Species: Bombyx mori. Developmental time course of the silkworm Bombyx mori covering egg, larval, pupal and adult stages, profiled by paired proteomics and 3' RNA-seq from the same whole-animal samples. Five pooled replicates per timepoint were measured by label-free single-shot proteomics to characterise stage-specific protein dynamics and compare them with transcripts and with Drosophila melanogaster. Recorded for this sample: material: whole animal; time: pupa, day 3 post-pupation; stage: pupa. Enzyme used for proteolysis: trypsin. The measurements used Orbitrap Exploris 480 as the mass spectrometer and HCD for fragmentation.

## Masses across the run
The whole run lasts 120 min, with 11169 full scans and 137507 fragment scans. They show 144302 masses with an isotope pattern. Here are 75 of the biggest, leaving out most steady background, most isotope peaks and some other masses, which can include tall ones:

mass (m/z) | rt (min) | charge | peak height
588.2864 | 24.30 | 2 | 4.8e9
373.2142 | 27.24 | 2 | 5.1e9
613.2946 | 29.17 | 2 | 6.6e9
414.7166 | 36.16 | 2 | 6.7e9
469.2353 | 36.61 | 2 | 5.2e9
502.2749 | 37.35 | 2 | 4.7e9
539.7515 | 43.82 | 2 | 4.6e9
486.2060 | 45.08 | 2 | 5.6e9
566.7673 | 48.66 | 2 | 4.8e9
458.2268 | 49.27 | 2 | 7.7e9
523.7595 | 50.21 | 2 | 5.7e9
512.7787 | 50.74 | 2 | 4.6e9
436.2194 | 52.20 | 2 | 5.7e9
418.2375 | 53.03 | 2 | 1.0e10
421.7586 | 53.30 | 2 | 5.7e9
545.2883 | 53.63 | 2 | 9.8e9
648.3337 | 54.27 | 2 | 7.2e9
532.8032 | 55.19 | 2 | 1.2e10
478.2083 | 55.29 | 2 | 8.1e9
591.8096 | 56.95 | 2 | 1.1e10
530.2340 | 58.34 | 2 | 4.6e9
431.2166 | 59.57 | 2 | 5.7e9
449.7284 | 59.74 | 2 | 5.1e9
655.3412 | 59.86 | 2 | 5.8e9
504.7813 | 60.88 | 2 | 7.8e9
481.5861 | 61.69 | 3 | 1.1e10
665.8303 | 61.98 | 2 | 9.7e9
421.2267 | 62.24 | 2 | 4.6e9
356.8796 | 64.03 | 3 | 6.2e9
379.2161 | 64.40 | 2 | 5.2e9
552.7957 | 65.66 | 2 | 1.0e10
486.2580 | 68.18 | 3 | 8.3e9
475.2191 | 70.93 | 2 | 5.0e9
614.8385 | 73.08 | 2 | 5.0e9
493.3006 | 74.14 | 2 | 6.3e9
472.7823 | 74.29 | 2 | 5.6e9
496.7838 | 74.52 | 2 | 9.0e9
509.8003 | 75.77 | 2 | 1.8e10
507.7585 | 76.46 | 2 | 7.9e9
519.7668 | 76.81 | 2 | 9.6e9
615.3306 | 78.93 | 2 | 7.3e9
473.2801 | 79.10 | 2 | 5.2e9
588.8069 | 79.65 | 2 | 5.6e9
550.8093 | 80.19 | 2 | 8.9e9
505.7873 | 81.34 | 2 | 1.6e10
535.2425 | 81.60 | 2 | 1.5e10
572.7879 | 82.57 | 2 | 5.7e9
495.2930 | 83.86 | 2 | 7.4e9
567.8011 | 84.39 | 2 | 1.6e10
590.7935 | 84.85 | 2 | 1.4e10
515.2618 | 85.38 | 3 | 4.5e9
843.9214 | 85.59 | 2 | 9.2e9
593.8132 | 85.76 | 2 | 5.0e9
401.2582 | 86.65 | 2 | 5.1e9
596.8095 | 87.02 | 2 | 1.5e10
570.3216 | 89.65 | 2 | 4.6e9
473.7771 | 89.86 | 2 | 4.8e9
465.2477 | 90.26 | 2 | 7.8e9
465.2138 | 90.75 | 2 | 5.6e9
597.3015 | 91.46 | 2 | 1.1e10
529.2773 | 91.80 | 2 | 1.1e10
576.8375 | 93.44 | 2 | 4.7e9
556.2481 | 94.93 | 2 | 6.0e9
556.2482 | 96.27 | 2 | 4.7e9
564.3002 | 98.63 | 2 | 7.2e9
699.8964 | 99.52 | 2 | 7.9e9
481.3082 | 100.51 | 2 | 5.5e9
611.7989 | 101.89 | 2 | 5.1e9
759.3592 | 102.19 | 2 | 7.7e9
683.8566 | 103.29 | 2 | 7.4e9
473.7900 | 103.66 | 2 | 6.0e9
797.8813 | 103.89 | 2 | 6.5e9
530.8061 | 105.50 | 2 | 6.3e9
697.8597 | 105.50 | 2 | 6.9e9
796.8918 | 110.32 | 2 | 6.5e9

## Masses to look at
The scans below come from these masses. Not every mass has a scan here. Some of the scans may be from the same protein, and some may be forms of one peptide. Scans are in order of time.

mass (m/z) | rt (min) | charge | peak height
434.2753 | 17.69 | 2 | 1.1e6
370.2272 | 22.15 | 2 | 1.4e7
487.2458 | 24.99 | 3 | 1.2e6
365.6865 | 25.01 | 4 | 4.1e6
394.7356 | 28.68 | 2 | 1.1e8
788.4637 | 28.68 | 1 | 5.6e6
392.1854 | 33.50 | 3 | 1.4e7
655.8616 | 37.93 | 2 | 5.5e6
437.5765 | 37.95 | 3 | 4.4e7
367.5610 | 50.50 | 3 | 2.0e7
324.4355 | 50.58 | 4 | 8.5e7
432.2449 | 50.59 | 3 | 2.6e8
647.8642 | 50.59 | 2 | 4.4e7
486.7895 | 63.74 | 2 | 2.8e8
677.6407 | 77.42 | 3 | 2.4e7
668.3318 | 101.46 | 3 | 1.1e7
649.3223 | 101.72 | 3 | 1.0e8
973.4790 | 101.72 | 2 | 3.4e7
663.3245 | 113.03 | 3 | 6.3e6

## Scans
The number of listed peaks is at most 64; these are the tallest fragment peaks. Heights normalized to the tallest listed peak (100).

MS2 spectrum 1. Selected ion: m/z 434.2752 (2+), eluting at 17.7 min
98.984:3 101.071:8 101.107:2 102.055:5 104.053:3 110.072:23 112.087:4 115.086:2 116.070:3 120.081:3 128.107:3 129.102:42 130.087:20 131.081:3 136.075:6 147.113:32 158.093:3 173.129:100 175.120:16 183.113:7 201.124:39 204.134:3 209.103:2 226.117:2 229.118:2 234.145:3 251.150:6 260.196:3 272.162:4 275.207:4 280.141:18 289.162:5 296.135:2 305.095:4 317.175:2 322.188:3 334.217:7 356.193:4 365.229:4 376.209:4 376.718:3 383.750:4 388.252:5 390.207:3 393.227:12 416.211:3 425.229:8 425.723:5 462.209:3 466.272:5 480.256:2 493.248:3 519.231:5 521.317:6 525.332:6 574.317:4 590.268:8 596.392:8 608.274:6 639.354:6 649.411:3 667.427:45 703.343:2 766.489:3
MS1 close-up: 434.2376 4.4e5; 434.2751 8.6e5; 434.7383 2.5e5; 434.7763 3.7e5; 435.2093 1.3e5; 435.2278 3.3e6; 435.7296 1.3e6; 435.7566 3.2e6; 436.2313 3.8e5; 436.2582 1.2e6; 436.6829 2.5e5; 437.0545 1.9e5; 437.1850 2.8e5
Putative peptide: TVAAHLKK
ID confidence: 99%
Lower-ranked matches: n/a
Protein: Ribosomal protein S19 (RpS19, Q5UAM3)
Annotation:
mz,ion
101.107,immonium K
110.072,immonium H
129.102,y1-H2O
130.087,y1-NH3
147.113,y1
173.129,a2
183.113,b2-H2O
201.124,b2
209.103,internal AH
251.150,internal HL
272.162,b3
275.207,y2
280.141,internal AAH
322.188,internal AHL
334.217,y6²⁺
383.750,y7²⁺
393.227,internal AAHL
480.256,b5
596.392,y5
667.427,y6
766.489,y7

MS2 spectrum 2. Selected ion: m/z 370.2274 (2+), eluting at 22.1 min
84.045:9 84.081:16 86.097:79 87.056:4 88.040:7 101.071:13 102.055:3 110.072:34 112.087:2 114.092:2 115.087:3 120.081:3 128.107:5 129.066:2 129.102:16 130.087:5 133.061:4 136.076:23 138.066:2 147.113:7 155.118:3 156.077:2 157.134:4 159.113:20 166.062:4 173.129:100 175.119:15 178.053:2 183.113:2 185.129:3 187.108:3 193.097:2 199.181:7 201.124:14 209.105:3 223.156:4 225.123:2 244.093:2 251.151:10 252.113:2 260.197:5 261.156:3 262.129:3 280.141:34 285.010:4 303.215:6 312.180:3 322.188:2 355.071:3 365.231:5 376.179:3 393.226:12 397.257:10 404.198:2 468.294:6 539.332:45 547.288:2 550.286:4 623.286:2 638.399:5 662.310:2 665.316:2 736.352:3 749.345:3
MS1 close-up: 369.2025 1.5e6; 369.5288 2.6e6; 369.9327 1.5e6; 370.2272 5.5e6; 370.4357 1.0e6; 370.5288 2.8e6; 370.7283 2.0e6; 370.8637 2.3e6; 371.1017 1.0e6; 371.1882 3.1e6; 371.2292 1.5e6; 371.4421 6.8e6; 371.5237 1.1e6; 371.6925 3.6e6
Relative to scan 1, this peptide measures about 128.10 Da lighter. The peaks in common include that scan's b2 and y1. Moved by the same mass: scan 1's y5 to 468.294 (y4 here), y6 to 539.332 (y5 here), y7 to 638.399 (y6 here).
Putative peptide: TVAAHLK
ID confidence: 99%
Lower-ranked matches: n/a
Protein: Ribosomal protein S19 (RpS19, Q5UAM3)
Annotation:
mz,ion
84.081,immonium K-NH3
86.097,immonium L/I
110.072,immonium H
129.102,y1-H2O
130.087,y1-NH3
147.113,y1
173.129,a2
183.113,b2-H2O
201.124,b2
209.105,internal AH
223.156,internal HL-CO
251.151,internal HL
260.197,y2
280.141,internal AAH
322.188,internal AHL
393.226,internal AAHL
397.257,y3
468.294,y4
539.332,y5
638.399,y6

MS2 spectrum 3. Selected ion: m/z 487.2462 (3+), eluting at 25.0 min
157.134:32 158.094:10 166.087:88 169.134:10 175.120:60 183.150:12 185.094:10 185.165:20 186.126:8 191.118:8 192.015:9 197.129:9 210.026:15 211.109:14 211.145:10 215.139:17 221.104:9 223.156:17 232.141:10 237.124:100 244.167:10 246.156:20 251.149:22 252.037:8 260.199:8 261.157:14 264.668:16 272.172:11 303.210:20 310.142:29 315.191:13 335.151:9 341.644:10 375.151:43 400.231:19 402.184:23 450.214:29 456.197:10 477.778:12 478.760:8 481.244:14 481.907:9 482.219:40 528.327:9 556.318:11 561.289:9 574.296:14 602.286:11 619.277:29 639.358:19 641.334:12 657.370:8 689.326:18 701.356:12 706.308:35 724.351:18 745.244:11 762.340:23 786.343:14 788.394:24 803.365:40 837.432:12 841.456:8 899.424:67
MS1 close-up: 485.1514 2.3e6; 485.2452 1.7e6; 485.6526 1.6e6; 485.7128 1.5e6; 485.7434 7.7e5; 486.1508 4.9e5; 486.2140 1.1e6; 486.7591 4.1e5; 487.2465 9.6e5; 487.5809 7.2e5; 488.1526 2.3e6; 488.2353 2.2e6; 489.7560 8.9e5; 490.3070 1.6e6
Putative peptide: KRN(deam)GVTPSHFC(cam)R
ID confidence: 95%
Lower-ranked matches: n/a
Protein: Ribosomal protein S19 (RpS19, Q5UAM3)
Annotation:
mz,ion
158.094,y1-NH3
175.120,y1
310.142,y4²⁺
335.151,y2
400.231,b3
402.184,y6²⁺
481.244,precursor-H2O³⁺
482.219,y3
528.327,a5
556.318,b5
619.277,y4
639.358,b6-H2O
657.370,b6
706.308,y5
786.343,y6-NH3
803.365,y6
841.456,b8

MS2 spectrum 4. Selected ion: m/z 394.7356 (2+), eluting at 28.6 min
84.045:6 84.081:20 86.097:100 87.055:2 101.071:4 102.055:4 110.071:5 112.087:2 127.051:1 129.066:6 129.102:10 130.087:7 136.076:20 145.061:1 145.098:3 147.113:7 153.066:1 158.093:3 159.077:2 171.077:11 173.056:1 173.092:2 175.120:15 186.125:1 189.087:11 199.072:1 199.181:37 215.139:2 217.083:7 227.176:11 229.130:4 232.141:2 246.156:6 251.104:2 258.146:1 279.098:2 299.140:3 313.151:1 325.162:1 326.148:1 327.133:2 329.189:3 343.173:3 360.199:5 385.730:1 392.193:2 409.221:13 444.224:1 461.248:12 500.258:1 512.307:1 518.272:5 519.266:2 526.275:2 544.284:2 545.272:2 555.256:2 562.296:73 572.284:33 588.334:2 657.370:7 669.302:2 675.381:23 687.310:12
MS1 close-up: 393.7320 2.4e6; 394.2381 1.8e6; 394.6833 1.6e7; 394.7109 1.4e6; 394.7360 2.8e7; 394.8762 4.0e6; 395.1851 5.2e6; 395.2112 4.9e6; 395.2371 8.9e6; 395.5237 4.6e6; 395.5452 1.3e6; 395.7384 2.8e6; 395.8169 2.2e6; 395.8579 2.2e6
Putative peptide: ILTTQGR
ID confidence: 99%
Lower-ranked matches: n/a
Protein: Ribosomal protein S19 (RpS19, Q5UAM3)
Annotation:
mz,ion
84.045,immonium Q-NH3
86.097,immonium L/I
101.071,immonium Q
112.087,immonium R-NH3
158.093,y1-NH3
175.120,y1
199.181,a2
215.139,internal LT
227.176,b2
232.141,y2
329.189,y6-H2O²⁺
343.173,y3-NH3
360.199,y3
385.730,precursor-H2O²⁺
444.224,y4-NH3
461.248,y4
544.284,y5-H2O
545.272,y5-NH3
562.296,y5
657.370,y6-H2O
675.381,y6

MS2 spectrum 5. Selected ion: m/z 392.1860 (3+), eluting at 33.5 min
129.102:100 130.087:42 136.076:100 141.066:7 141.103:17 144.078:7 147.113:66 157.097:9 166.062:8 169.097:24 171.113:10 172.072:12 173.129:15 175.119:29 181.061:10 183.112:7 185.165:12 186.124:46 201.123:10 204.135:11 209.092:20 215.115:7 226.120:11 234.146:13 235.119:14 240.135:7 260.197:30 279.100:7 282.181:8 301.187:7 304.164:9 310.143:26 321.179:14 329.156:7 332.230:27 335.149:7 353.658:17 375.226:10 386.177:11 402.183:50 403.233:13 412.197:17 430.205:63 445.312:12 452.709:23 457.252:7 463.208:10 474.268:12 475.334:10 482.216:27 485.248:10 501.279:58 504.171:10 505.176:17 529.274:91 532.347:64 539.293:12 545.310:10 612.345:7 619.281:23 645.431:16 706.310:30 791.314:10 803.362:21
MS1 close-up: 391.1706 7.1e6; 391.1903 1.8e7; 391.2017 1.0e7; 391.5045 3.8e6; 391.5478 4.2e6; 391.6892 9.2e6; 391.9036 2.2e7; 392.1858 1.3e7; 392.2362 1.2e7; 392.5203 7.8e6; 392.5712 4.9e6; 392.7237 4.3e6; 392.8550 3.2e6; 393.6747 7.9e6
Compared with scan 3, the neutral mass is about 285.18 Da lighter. The peaks in common include scan 3's y1, y2, y3, y4, y4²⁺, y5, y6 and y6²⁺.
Putative peptide: NGVTPSHFC(cam)R
ID confidence: 99%
Lower-ranked matches: n/a
Protein: Ribosomal protein S19 (RpS19, Q5UAM3)
Annotation:
mz,ion
144.078,a2
172.072,b2
175.119,y1
310.143,y4²⁺
335.149,y2
353.658,y5²⁺
402.183,y6²⁺
412.197,b8-NH3²⁺
452.709,y7²⁺
482.216,y3
619.281,y4
706.310,y5
803.362,y6

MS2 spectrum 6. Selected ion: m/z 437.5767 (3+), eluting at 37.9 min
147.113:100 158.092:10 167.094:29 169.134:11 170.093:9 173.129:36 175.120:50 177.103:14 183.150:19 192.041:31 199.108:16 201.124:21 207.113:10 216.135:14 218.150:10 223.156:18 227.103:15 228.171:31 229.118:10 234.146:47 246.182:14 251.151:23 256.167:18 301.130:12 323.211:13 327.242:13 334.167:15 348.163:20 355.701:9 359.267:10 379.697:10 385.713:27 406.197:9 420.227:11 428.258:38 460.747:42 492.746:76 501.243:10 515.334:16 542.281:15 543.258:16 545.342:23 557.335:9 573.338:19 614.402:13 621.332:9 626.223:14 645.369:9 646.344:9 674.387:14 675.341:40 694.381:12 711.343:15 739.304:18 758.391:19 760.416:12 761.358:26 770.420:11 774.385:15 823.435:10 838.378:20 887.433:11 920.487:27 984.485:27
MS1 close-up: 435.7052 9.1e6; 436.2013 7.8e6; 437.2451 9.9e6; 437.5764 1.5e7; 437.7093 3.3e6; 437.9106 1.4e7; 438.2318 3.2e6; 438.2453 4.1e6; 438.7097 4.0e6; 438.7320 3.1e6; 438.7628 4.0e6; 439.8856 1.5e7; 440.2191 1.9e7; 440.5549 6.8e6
Putative peptide: VKVPEHM(ox)DLVK
ID confidence: 99%
Lower-ranked matches: n/a
Protein: Ribosomal protein S19 (RpS19, Q5UAM3)
Annotation:
mz,ion
147.113,y1
228.171,b2
246.182,y2
327.242,b3
359.267,y3
379.697,y6²⁺
460.747,y8-CH4SO²⁺
492.746,y8²⁺
542.281,y9²⁺
557.335,y5-CH4SO
621.332,y5
626.223,internal PEHM(ox)D
758.391,y6
823.435,y7-CH4SO
887.433,y7
920.487,y8-CH4SO
984.485,y8

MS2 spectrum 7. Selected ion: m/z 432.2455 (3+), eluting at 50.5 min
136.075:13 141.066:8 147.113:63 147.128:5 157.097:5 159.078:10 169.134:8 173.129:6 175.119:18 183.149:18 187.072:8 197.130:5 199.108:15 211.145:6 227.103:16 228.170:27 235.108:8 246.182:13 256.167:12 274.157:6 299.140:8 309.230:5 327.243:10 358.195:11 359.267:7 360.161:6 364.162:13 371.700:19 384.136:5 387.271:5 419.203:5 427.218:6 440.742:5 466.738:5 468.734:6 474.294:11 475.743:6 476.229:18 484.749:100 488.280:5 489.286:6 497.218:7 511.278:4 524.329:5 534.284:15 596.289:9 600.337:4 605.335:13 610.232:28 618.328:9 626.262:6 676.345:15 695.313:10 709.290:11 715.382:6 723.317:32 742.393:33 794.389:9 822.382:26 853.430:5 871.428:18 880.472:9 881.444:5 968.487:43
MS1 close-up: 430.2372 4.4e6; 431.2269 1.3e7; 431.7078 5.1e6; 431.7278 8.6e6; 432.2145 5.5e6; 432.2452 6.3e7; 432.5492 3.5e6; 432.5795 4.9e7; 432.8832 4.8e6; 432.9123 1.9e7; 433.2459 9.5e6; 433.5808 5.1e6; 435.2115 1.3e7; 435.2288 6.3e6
Against scan 6, this peptide measures about 15.99 Da lighter. Recurring here: scan 6's b2, b3, y1, y2 and y3. Moved by the same mass, divided by the ion's charge: that scan's y5 to 605.335, y6 to 742.393, y6²⁺ to 371.700, y7 to 871.428, y8 to 968.487.
Putative peptide: VKVPEHMDLVK
ID confidence: 99%
Lower-ranked matches: n/a
Protein: Ribosomal protein S19 (RpS19, Q5UAM3)
Annotation:
mz,ion
147.113,y1
169.134,internal VP-CO
197.130,internal VP
199.108,internal PE-CO
211.145,b2-NH3
227.103,internal PE
228.170,b2
246.182,y2
309.230,b3-H2O
327.243,b3
359.267,y3
360.161,internal MDL
364.162,internal PEH
371.700,y6²⁺
384.136,internal HMD
427.218,y7-H2O²⁺
468.734,b8²⁺
474.294,y4
475.743,y8-H2O²⁺
476.229,y8-NH3²⁺
484.749,y8²⁺
497.218,internal HMDL
534.284,y9²⁺
605.335,y5
610.232,internal PEHMD
723.317,internal PEHMDL
742.393,y6
853.430,y7-H2O
871.428,y7
968.487,y8

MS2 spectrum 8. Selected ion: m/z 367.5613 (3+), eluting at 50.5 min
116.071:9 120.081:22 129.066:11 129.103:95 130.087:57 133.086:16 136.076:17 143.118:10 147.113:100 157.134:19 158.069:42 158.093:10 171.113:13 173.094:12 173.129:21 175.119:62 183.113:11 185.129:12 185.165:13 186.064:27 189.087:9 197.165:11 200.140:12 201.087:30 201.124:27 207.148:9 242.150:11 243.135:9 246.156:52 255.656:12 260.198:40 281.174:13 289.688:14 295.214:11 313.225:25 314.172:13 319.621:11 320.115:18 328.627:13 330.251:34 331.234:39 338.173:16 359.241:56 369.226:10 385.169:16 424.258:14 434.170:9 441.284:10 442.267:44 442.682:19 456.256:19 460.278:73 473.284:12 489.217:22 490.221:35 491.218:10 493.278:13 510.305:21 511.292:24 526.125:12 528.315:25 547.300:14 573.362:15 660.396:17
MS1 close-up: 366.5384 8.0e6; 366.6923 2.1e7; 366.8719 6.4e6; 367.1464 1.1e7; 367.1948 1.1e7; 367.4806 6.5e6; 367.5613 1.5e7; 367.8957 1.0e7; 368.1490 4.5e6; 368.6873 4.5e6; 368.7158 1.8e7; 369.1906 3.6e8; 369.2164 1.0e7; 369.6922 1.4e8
Putative peptide: KALQSLEALK
ID confidence: 99%
Lower-ranked matches: n/a
Protein: Ribosomal protein S19 (RpS19, Q5UAM3)
Annotation:
mz,ion
129.103,y1-H2O
130.087,y1-NH3
147.113,y1
183.113,b2-NH3
200.140,b2
255.656,b5-H2O²⁺
260.198,y2
295.214,b3-H2O
313.225,b3
314.172,internal LEA
331.234,y3
424.258,b4-NH3
441.284,b4
442.267,y4-H2O
460.278,y4
510.305,b5-H2O
511.292,b5-NH3
528.315,b5
573.362,y5
660.396,y6

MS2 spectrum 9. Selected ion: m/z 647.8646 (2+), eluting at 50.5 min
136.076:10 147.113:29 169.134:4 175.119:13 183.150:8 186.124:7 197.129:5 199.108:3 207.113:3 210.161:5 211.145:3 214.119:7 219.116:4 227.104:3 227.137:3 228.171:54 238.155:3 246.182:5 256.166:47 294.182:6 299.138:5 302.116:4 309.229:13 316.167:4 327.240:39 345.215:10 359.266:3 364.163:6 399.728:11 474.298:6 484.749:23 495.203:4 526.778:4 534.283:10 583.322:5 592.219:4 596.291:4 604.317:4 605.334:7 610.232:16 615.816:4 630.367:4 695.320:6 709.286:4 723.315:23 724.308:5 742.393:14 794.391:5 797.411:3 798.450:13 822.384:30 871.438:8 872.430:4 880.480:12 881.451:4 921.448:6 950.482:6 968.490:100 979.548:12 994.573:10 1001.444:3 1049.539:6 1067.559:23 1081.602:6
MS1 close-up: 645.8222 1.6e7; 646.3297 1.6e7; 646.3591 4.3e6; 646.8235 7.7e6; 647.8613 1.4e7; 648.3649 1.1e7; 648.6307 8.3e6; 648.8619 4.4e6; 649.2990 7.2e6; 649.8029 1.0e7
The same neutral mass as scan 7, at another charge and at about the same time. The peaks in common include scan 7's y3, y4, y5, y6, y7, y8, y8²⁺ and y9²⁺.
Putative peptide: VKVPEHMDLVK
ID confidence: 99%
Lower-ranked matches: n/a
Protein: Ribosomal protein S19 (RpS19, Q5UAM3)
Annotation:
mz,ion
147.113,y1
169.134,internal VP-CO
197.129,internal VP
199.108,internal PE-CO
210.161,b2-H2O
211.145,b2-NH3
227.104,internal PE
228.171,b2
246.182,y2
309.229,b3-H2O
327.240,b3
359.266,y3
364.163,internal PEH
474.298,y4
484.749,y8²⁺
495.203,internal PEHM
534.283,y9²⁺
605.334,y5
610.232,internal PEHMD
723.315,internal PEHMDL
742.393,y6
871.438,y7
950.482,y8-H2O
968.490,y8
1049.539,b9
1067.559,y9

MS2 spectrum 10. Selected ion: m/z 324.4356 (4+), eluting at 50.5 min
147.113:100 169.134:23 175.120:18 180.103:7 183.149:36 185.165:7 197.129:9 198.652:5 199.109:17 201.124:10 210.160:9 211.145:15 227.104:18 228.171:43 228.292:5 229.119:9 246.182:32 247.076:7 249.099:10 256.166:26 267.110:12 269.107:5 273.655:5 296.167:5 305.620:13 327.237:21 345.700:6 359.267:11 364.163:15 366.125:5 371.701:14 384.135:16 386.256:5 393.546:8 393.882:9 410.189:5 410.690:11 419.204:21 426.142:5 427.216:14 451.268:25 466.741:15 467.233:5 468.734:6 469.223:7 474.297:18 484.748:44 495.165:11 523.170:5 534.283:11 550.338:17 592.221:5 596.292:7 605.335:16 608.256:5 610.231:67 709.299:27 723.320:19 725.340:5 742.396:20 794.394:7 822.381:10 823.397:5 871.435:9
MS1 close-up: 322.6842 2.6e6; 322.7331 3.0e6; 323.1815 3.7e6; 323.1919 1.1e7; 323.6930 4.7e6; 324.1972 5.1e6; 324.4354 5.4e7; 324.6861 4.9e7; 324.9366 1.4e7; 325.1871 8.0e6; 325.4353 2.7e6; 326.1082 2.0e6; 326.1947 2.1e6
The same neutral mass as scan 9, in a different charge state and at about the same time. Shared peaks include that scan's y2, y3, y4, y5, y6, y7, y8²⁺ and y9²⁺.
Putative peptide: VKVPEHMDLVK
ID confidence: 99%
Lower-ranked matches: n/a
Protein: Ribosomal protein S19 (RpS19, Q5UAM3)
Annotation:
mz,ion
147.113,y1
210.160,b2-H2O
211.145,b2-NH3
228.171,b2
246.182,y2
327.237,b3
345.700,b6²⁺
359.267,y3
364.163,internal PEH
371.701,y6²⁺
384.135,internal HMD
427.216,y7-H2O²⁺
468.734,b8²⁺
474.297,y4
484.748,y8²⁺
534.283,y9²⁺
605.335,y5
610.231,internal PEHMD
723.320,internal PEHMDL
742.396,y6
871.435,y7

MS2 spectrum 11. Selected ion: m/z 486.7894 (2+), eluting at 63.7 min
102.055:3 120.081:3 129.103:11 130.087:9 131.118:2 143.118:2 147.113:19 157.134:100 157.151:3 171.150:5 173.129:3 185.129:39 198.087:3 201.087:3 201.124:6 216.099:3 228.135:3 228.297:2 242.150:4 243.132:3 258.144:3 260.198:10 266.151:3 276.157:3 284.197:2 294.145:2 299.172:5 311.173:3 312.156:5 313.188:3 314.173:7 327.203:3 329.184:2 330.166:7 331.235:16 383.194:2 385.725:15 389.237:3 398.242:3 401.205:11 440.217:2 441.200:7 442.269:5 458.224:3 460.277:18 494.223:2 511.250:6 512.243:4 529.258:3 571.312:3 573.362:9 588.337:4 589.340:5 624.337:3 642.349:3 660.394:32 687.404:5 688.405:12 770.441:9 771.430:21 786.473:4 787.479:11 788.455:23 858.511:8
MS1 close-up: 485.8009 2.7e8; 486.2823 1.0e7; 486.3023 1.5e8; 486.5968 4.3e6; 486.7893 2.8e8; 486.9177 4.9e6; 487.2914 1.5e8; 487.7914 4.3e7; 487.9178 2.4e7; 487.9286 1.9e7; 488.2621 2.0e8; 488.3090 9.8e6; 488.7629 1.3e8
Compared with scan 8, the neutral mass is about 128.10 Da lighter. Recurring here: that scan's y1, y2, y3, y4, y5 and y6. Moved by the same mass: scan 8's b3 to 185.129 (b2 here), b4 to 313.188 (b3 here).
Putative peptide: ALQSLEALK
ID confidence: 99%
Lower-ranked matches: n/a
Protein: Ribosomal protein S19 (RpS19, Q5UAM3)
Annotation:
mz,ion
102.055,immonium E
129.103,y1-H2O
130.087,y1-NH3
147.113,y1
157.134,a2
173.129,internal SL-CO
185.129,b2
198.087,internal QS-H2O
201.087,internal EA
201.124,internal SL
216.099,internal QS
242.150,internal LQ
243.132,internal LE
260.198,y2
311.173,internal LQS-H2O
312.156,internal SLE-H2O
313.188,b3
314.173,internal LEA
329.184,internal LQS
330.166,internal SLE
331.235,y3
383.194,b4-NH3
385.725,y7-H2O²⁺
401.205,internal SLEA
442.269,y4-H2O
458.224,internal QSLE
460.277,y4
573.362,y5
624.337,b6-H2O
642.349,b6
660.394,y6
770.441,y7-H2O
771.430,y7-NH3
788.455,y7

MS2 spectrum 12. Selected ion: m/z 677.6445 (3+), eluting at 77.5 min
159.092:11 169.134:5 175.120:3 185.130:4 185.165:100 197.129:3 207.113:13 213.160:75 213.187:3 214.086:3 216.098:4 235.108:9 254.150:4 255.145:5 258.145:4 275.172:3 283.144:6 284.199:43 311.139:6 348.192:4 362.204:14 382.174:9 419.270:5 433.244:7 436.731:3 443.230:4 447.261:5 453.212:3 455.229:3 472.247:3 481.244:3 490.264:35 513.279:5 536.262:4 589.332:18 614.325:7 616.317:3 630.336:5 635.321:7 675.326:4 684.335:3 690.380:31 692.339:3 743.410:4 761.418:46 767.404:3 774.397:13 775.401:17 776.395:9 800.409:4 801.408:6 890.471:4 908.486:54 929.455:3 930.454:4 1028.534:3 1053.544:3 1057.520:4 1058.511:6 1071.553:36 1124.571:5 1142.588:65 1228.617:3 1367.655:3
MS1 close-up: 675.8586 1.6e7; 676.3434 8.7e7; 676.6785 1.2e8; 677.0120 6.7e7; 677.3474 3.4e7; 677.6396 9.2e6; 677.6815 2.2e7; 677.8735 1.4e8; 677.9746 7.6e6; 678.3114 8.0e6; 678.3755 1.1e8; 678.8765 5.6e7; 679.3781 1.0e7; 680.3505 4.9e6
Putative peptide: no confident match
Seems to contain ions of: VIAYFATVGASQK (2+), giving b2 213.160, y2 275.172, b3 284.199, y3 362.204, y4 433.244, b4 447.261, y5 490.264, y6 589.332, y7 690.380, y8 761.418, y9 908.486, y10 1071.553, y11 1142.588

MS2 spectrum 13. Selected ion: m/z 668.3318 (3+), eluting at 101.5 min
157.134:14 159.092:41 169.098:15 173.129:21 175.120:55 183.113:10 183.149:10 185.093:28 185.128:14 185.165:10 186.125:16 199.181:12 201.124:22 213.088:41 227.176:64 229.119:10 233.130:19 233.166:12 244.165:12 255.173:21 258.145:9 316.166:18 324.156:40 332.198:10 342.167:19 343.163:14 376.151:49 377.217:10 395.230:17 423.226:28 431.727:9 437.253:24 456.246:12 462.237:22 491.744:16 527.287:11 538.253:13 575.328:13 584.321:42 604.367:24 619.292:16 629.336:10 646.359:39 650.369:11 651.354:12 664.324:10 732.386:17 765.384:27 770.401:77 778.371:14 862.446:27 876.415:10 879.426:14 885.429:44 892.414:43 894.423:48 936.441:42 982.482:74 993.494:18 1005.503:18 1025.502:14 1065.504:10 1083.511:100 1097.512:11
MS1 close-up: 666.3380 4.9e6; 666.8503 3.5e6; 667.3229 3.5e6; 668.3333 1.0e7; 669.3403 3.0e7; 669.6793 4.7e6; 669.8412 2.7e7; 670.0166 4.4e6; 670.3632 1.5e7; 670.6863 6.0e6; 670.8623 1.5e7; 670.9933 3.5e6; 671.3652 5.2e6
Putative peptide: (cam)-FKELAPYDPDWFYVR
ID confidence: 45%
Lower-ranked matches: FK(cam)ELAPYDPDWFYVR - 30%
Protein: Ribosomal protein S19 (RpS19, Q5UAM3), if the peptide is right
Annotation, assuming the first:
mz,ion
159.092,immonium W
175.120,y1
316.166,b2-NH3
376.151,internal PYD
437.253,y3
462.237,b3
491.744,y7²⁺
584.321,y4
629.336,b5-NH3
646.359,b5
770.401,y5
885.429,y6
982.482,y7
1097.512,y8

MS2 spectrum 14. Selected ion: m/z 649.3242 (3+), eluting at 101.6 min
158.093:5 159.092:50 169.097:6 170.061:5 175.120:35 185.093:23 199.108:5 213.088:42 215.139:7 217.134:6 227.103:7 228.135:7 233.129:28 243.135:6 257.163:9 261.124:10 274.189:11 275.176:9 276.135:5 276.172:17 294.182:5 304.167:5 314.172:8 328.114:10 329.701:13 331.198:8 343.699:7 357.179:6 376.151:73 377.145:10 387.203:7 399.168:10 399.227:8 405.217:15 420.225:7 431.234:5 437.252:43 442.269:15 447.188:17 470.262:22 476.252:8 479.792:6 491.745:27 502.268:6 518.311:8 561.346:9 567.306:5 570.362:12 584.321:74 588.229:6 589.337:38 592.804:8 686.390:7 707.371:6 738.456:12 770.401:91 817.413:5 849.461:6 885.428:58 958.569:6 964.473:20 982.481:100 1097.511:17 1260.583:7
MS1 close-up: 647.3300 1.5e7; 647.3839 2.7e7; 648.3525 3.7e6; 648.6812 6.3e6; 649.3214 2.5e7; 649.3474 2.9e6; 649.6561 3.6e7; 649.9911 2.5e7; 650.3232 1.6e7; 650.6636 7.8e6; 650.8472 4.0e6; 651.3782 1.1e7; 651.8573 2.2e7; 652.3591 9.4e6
Putative peptide: FKELAPYDPDWFYVR
ID confidence: 99%
Lower-ranked matches: n/a
Protein: Ribosomal protein S19 (RpS19, Q5UAM3)
Annotation:
mz,ion
158.093,y1-NH3
159.092,immonium W
169.097,internal AP
175.120,y1
185.093,internal DP-CO
213.088,internal DP
215.139,internal EL-CO
233.129,internal PY-CO
243.135,internal EL
257.163,y2-NH3
261.124,internal PY
274.189,y2
276.172,b2
314.172,internal ELA
328.114,internal DPD
343.699,b6²⁺
376.151,internal PYD
387.203,b3-H2O
399.168,internal PDW
405.217,b3
420.225,y3-NH3
437.252,y3
442.269,internal KELA
447.188,internal APYD
491.745,y7²⁺
561.346,a5
584.321,y4
588.229,internal PYDPD
589.337,b5
686.390,b6
770.401,y5
849.461,b7
885.428,y6
964.473,b8
982.481,y7
1097.511,y8
1260.583,y9

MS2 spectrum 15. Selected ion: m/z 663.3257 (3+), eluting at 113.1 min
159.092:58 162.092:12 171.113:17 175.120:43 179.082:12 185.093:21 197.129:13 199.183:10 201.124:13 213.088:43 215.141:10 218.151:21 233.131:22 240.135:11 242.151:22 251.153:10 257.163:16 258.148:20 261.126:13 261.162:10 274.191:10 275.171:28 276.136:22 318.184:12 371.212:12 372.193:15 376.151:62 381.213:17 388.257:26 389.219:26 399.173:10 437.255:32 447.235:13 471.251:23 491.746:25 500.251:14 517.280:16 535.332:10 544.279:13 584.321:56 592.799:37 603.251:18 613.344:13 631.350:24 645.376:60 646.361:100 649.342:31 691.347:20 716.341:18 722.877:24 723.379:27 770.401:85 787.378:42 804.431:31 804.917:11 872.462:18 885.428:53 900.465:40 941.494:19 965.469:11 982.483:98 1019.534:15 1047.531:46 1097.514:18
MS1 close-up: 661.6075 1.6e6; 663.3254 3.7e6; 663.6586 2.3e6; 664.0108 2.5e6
Against scan 14, the neutral mass is about 42.00 Da heavier. Recurring here: scan 14's y2, y3, y4, y5, y6, y7, y7²⁺ and y8. Moved by the same mass: scan 14's b2 to 318.184, b5 to 631.350.
Putative peptide: (ac)-FKELAPYDPDWFYVR
ID confidence: 85%
Lower-ranked matches: n/a
Protein: Ribosomal protein S19 (RpS19, Q5UAM3)
Annotation:
mz,ion
159.092,immonium W
162.092,a1
175.120,y1
257.163,y2-NH3
274.191,y2
318.184,b2
376.151,internal PYD
437.255,y3
491.746,y7²⁺
584.321,y4
613.344,b5-H2O
631.350,b5
770.401,y5
885.428,y6
965.469,y7-NH3
982.483,y7
1097.514,y8

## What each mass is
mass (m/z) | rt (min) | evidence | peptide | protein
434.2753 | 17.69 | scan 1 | TVAAHLKK | RpS19
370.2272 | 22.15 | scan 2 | TVAAHLK | RpS19
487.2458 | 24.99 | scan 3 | KRN(deam)GVTPSHFC(cam)R | RpS19
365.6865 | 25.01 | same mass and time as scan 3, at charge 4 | KRN(deam)GVTPSHFC(cam)R | RpS19
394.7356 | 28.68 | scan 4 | ILTTQGR | RpS19
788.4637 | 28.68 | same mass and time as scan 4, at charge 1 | ILTTQGR | RpS19
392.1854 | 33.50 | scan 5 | NGVTPSHFC(cam)R | RpS19
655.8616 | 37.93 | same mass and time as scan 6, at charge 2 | VKVPEHM(ox)DLVK | RpS19
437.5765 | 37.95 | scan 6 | VKVPEHM(ox)DLVK | RpS19
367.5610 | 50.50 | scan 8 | KALQSLEALK | RpS19
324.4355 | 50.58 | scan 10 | VKVPEHMDLVK | RpS19
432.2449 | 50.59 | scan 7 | VKVPEHMDLVK | RpS19
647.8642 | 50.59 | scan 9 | VKVPEHMDLVK | RpS19
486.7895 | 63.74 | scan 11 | ALQSLEALK | RpS19
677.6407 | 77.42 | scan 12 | unknown | -
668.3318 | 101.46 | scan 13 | (cam)-FKELAPYDPDWFYVR (only a guess) | RpS19, if the peptide is right
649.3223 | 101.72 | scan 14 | FKELAPYDPDWFYVR | RpS19
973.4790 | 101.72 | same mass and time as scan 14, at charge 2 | FKELAPYDPDWFYVR | RpS19
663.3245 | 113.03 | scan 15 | (ac)-FKELAPYDPDWFYVR | RpS19

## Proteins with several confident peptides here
- Scans 1, 2, 3, 4, 5, 6, 7, 8, 9, 10, 11, 14 and 15: 9 peptides of Ribosomal protein S19 (RpS19, Q5UAM3). These scans cover residues 17-24, 28-38, 42-56, 83-94, 102-111 and 122-128 of its 153 residues. Scan 13 may belong here too.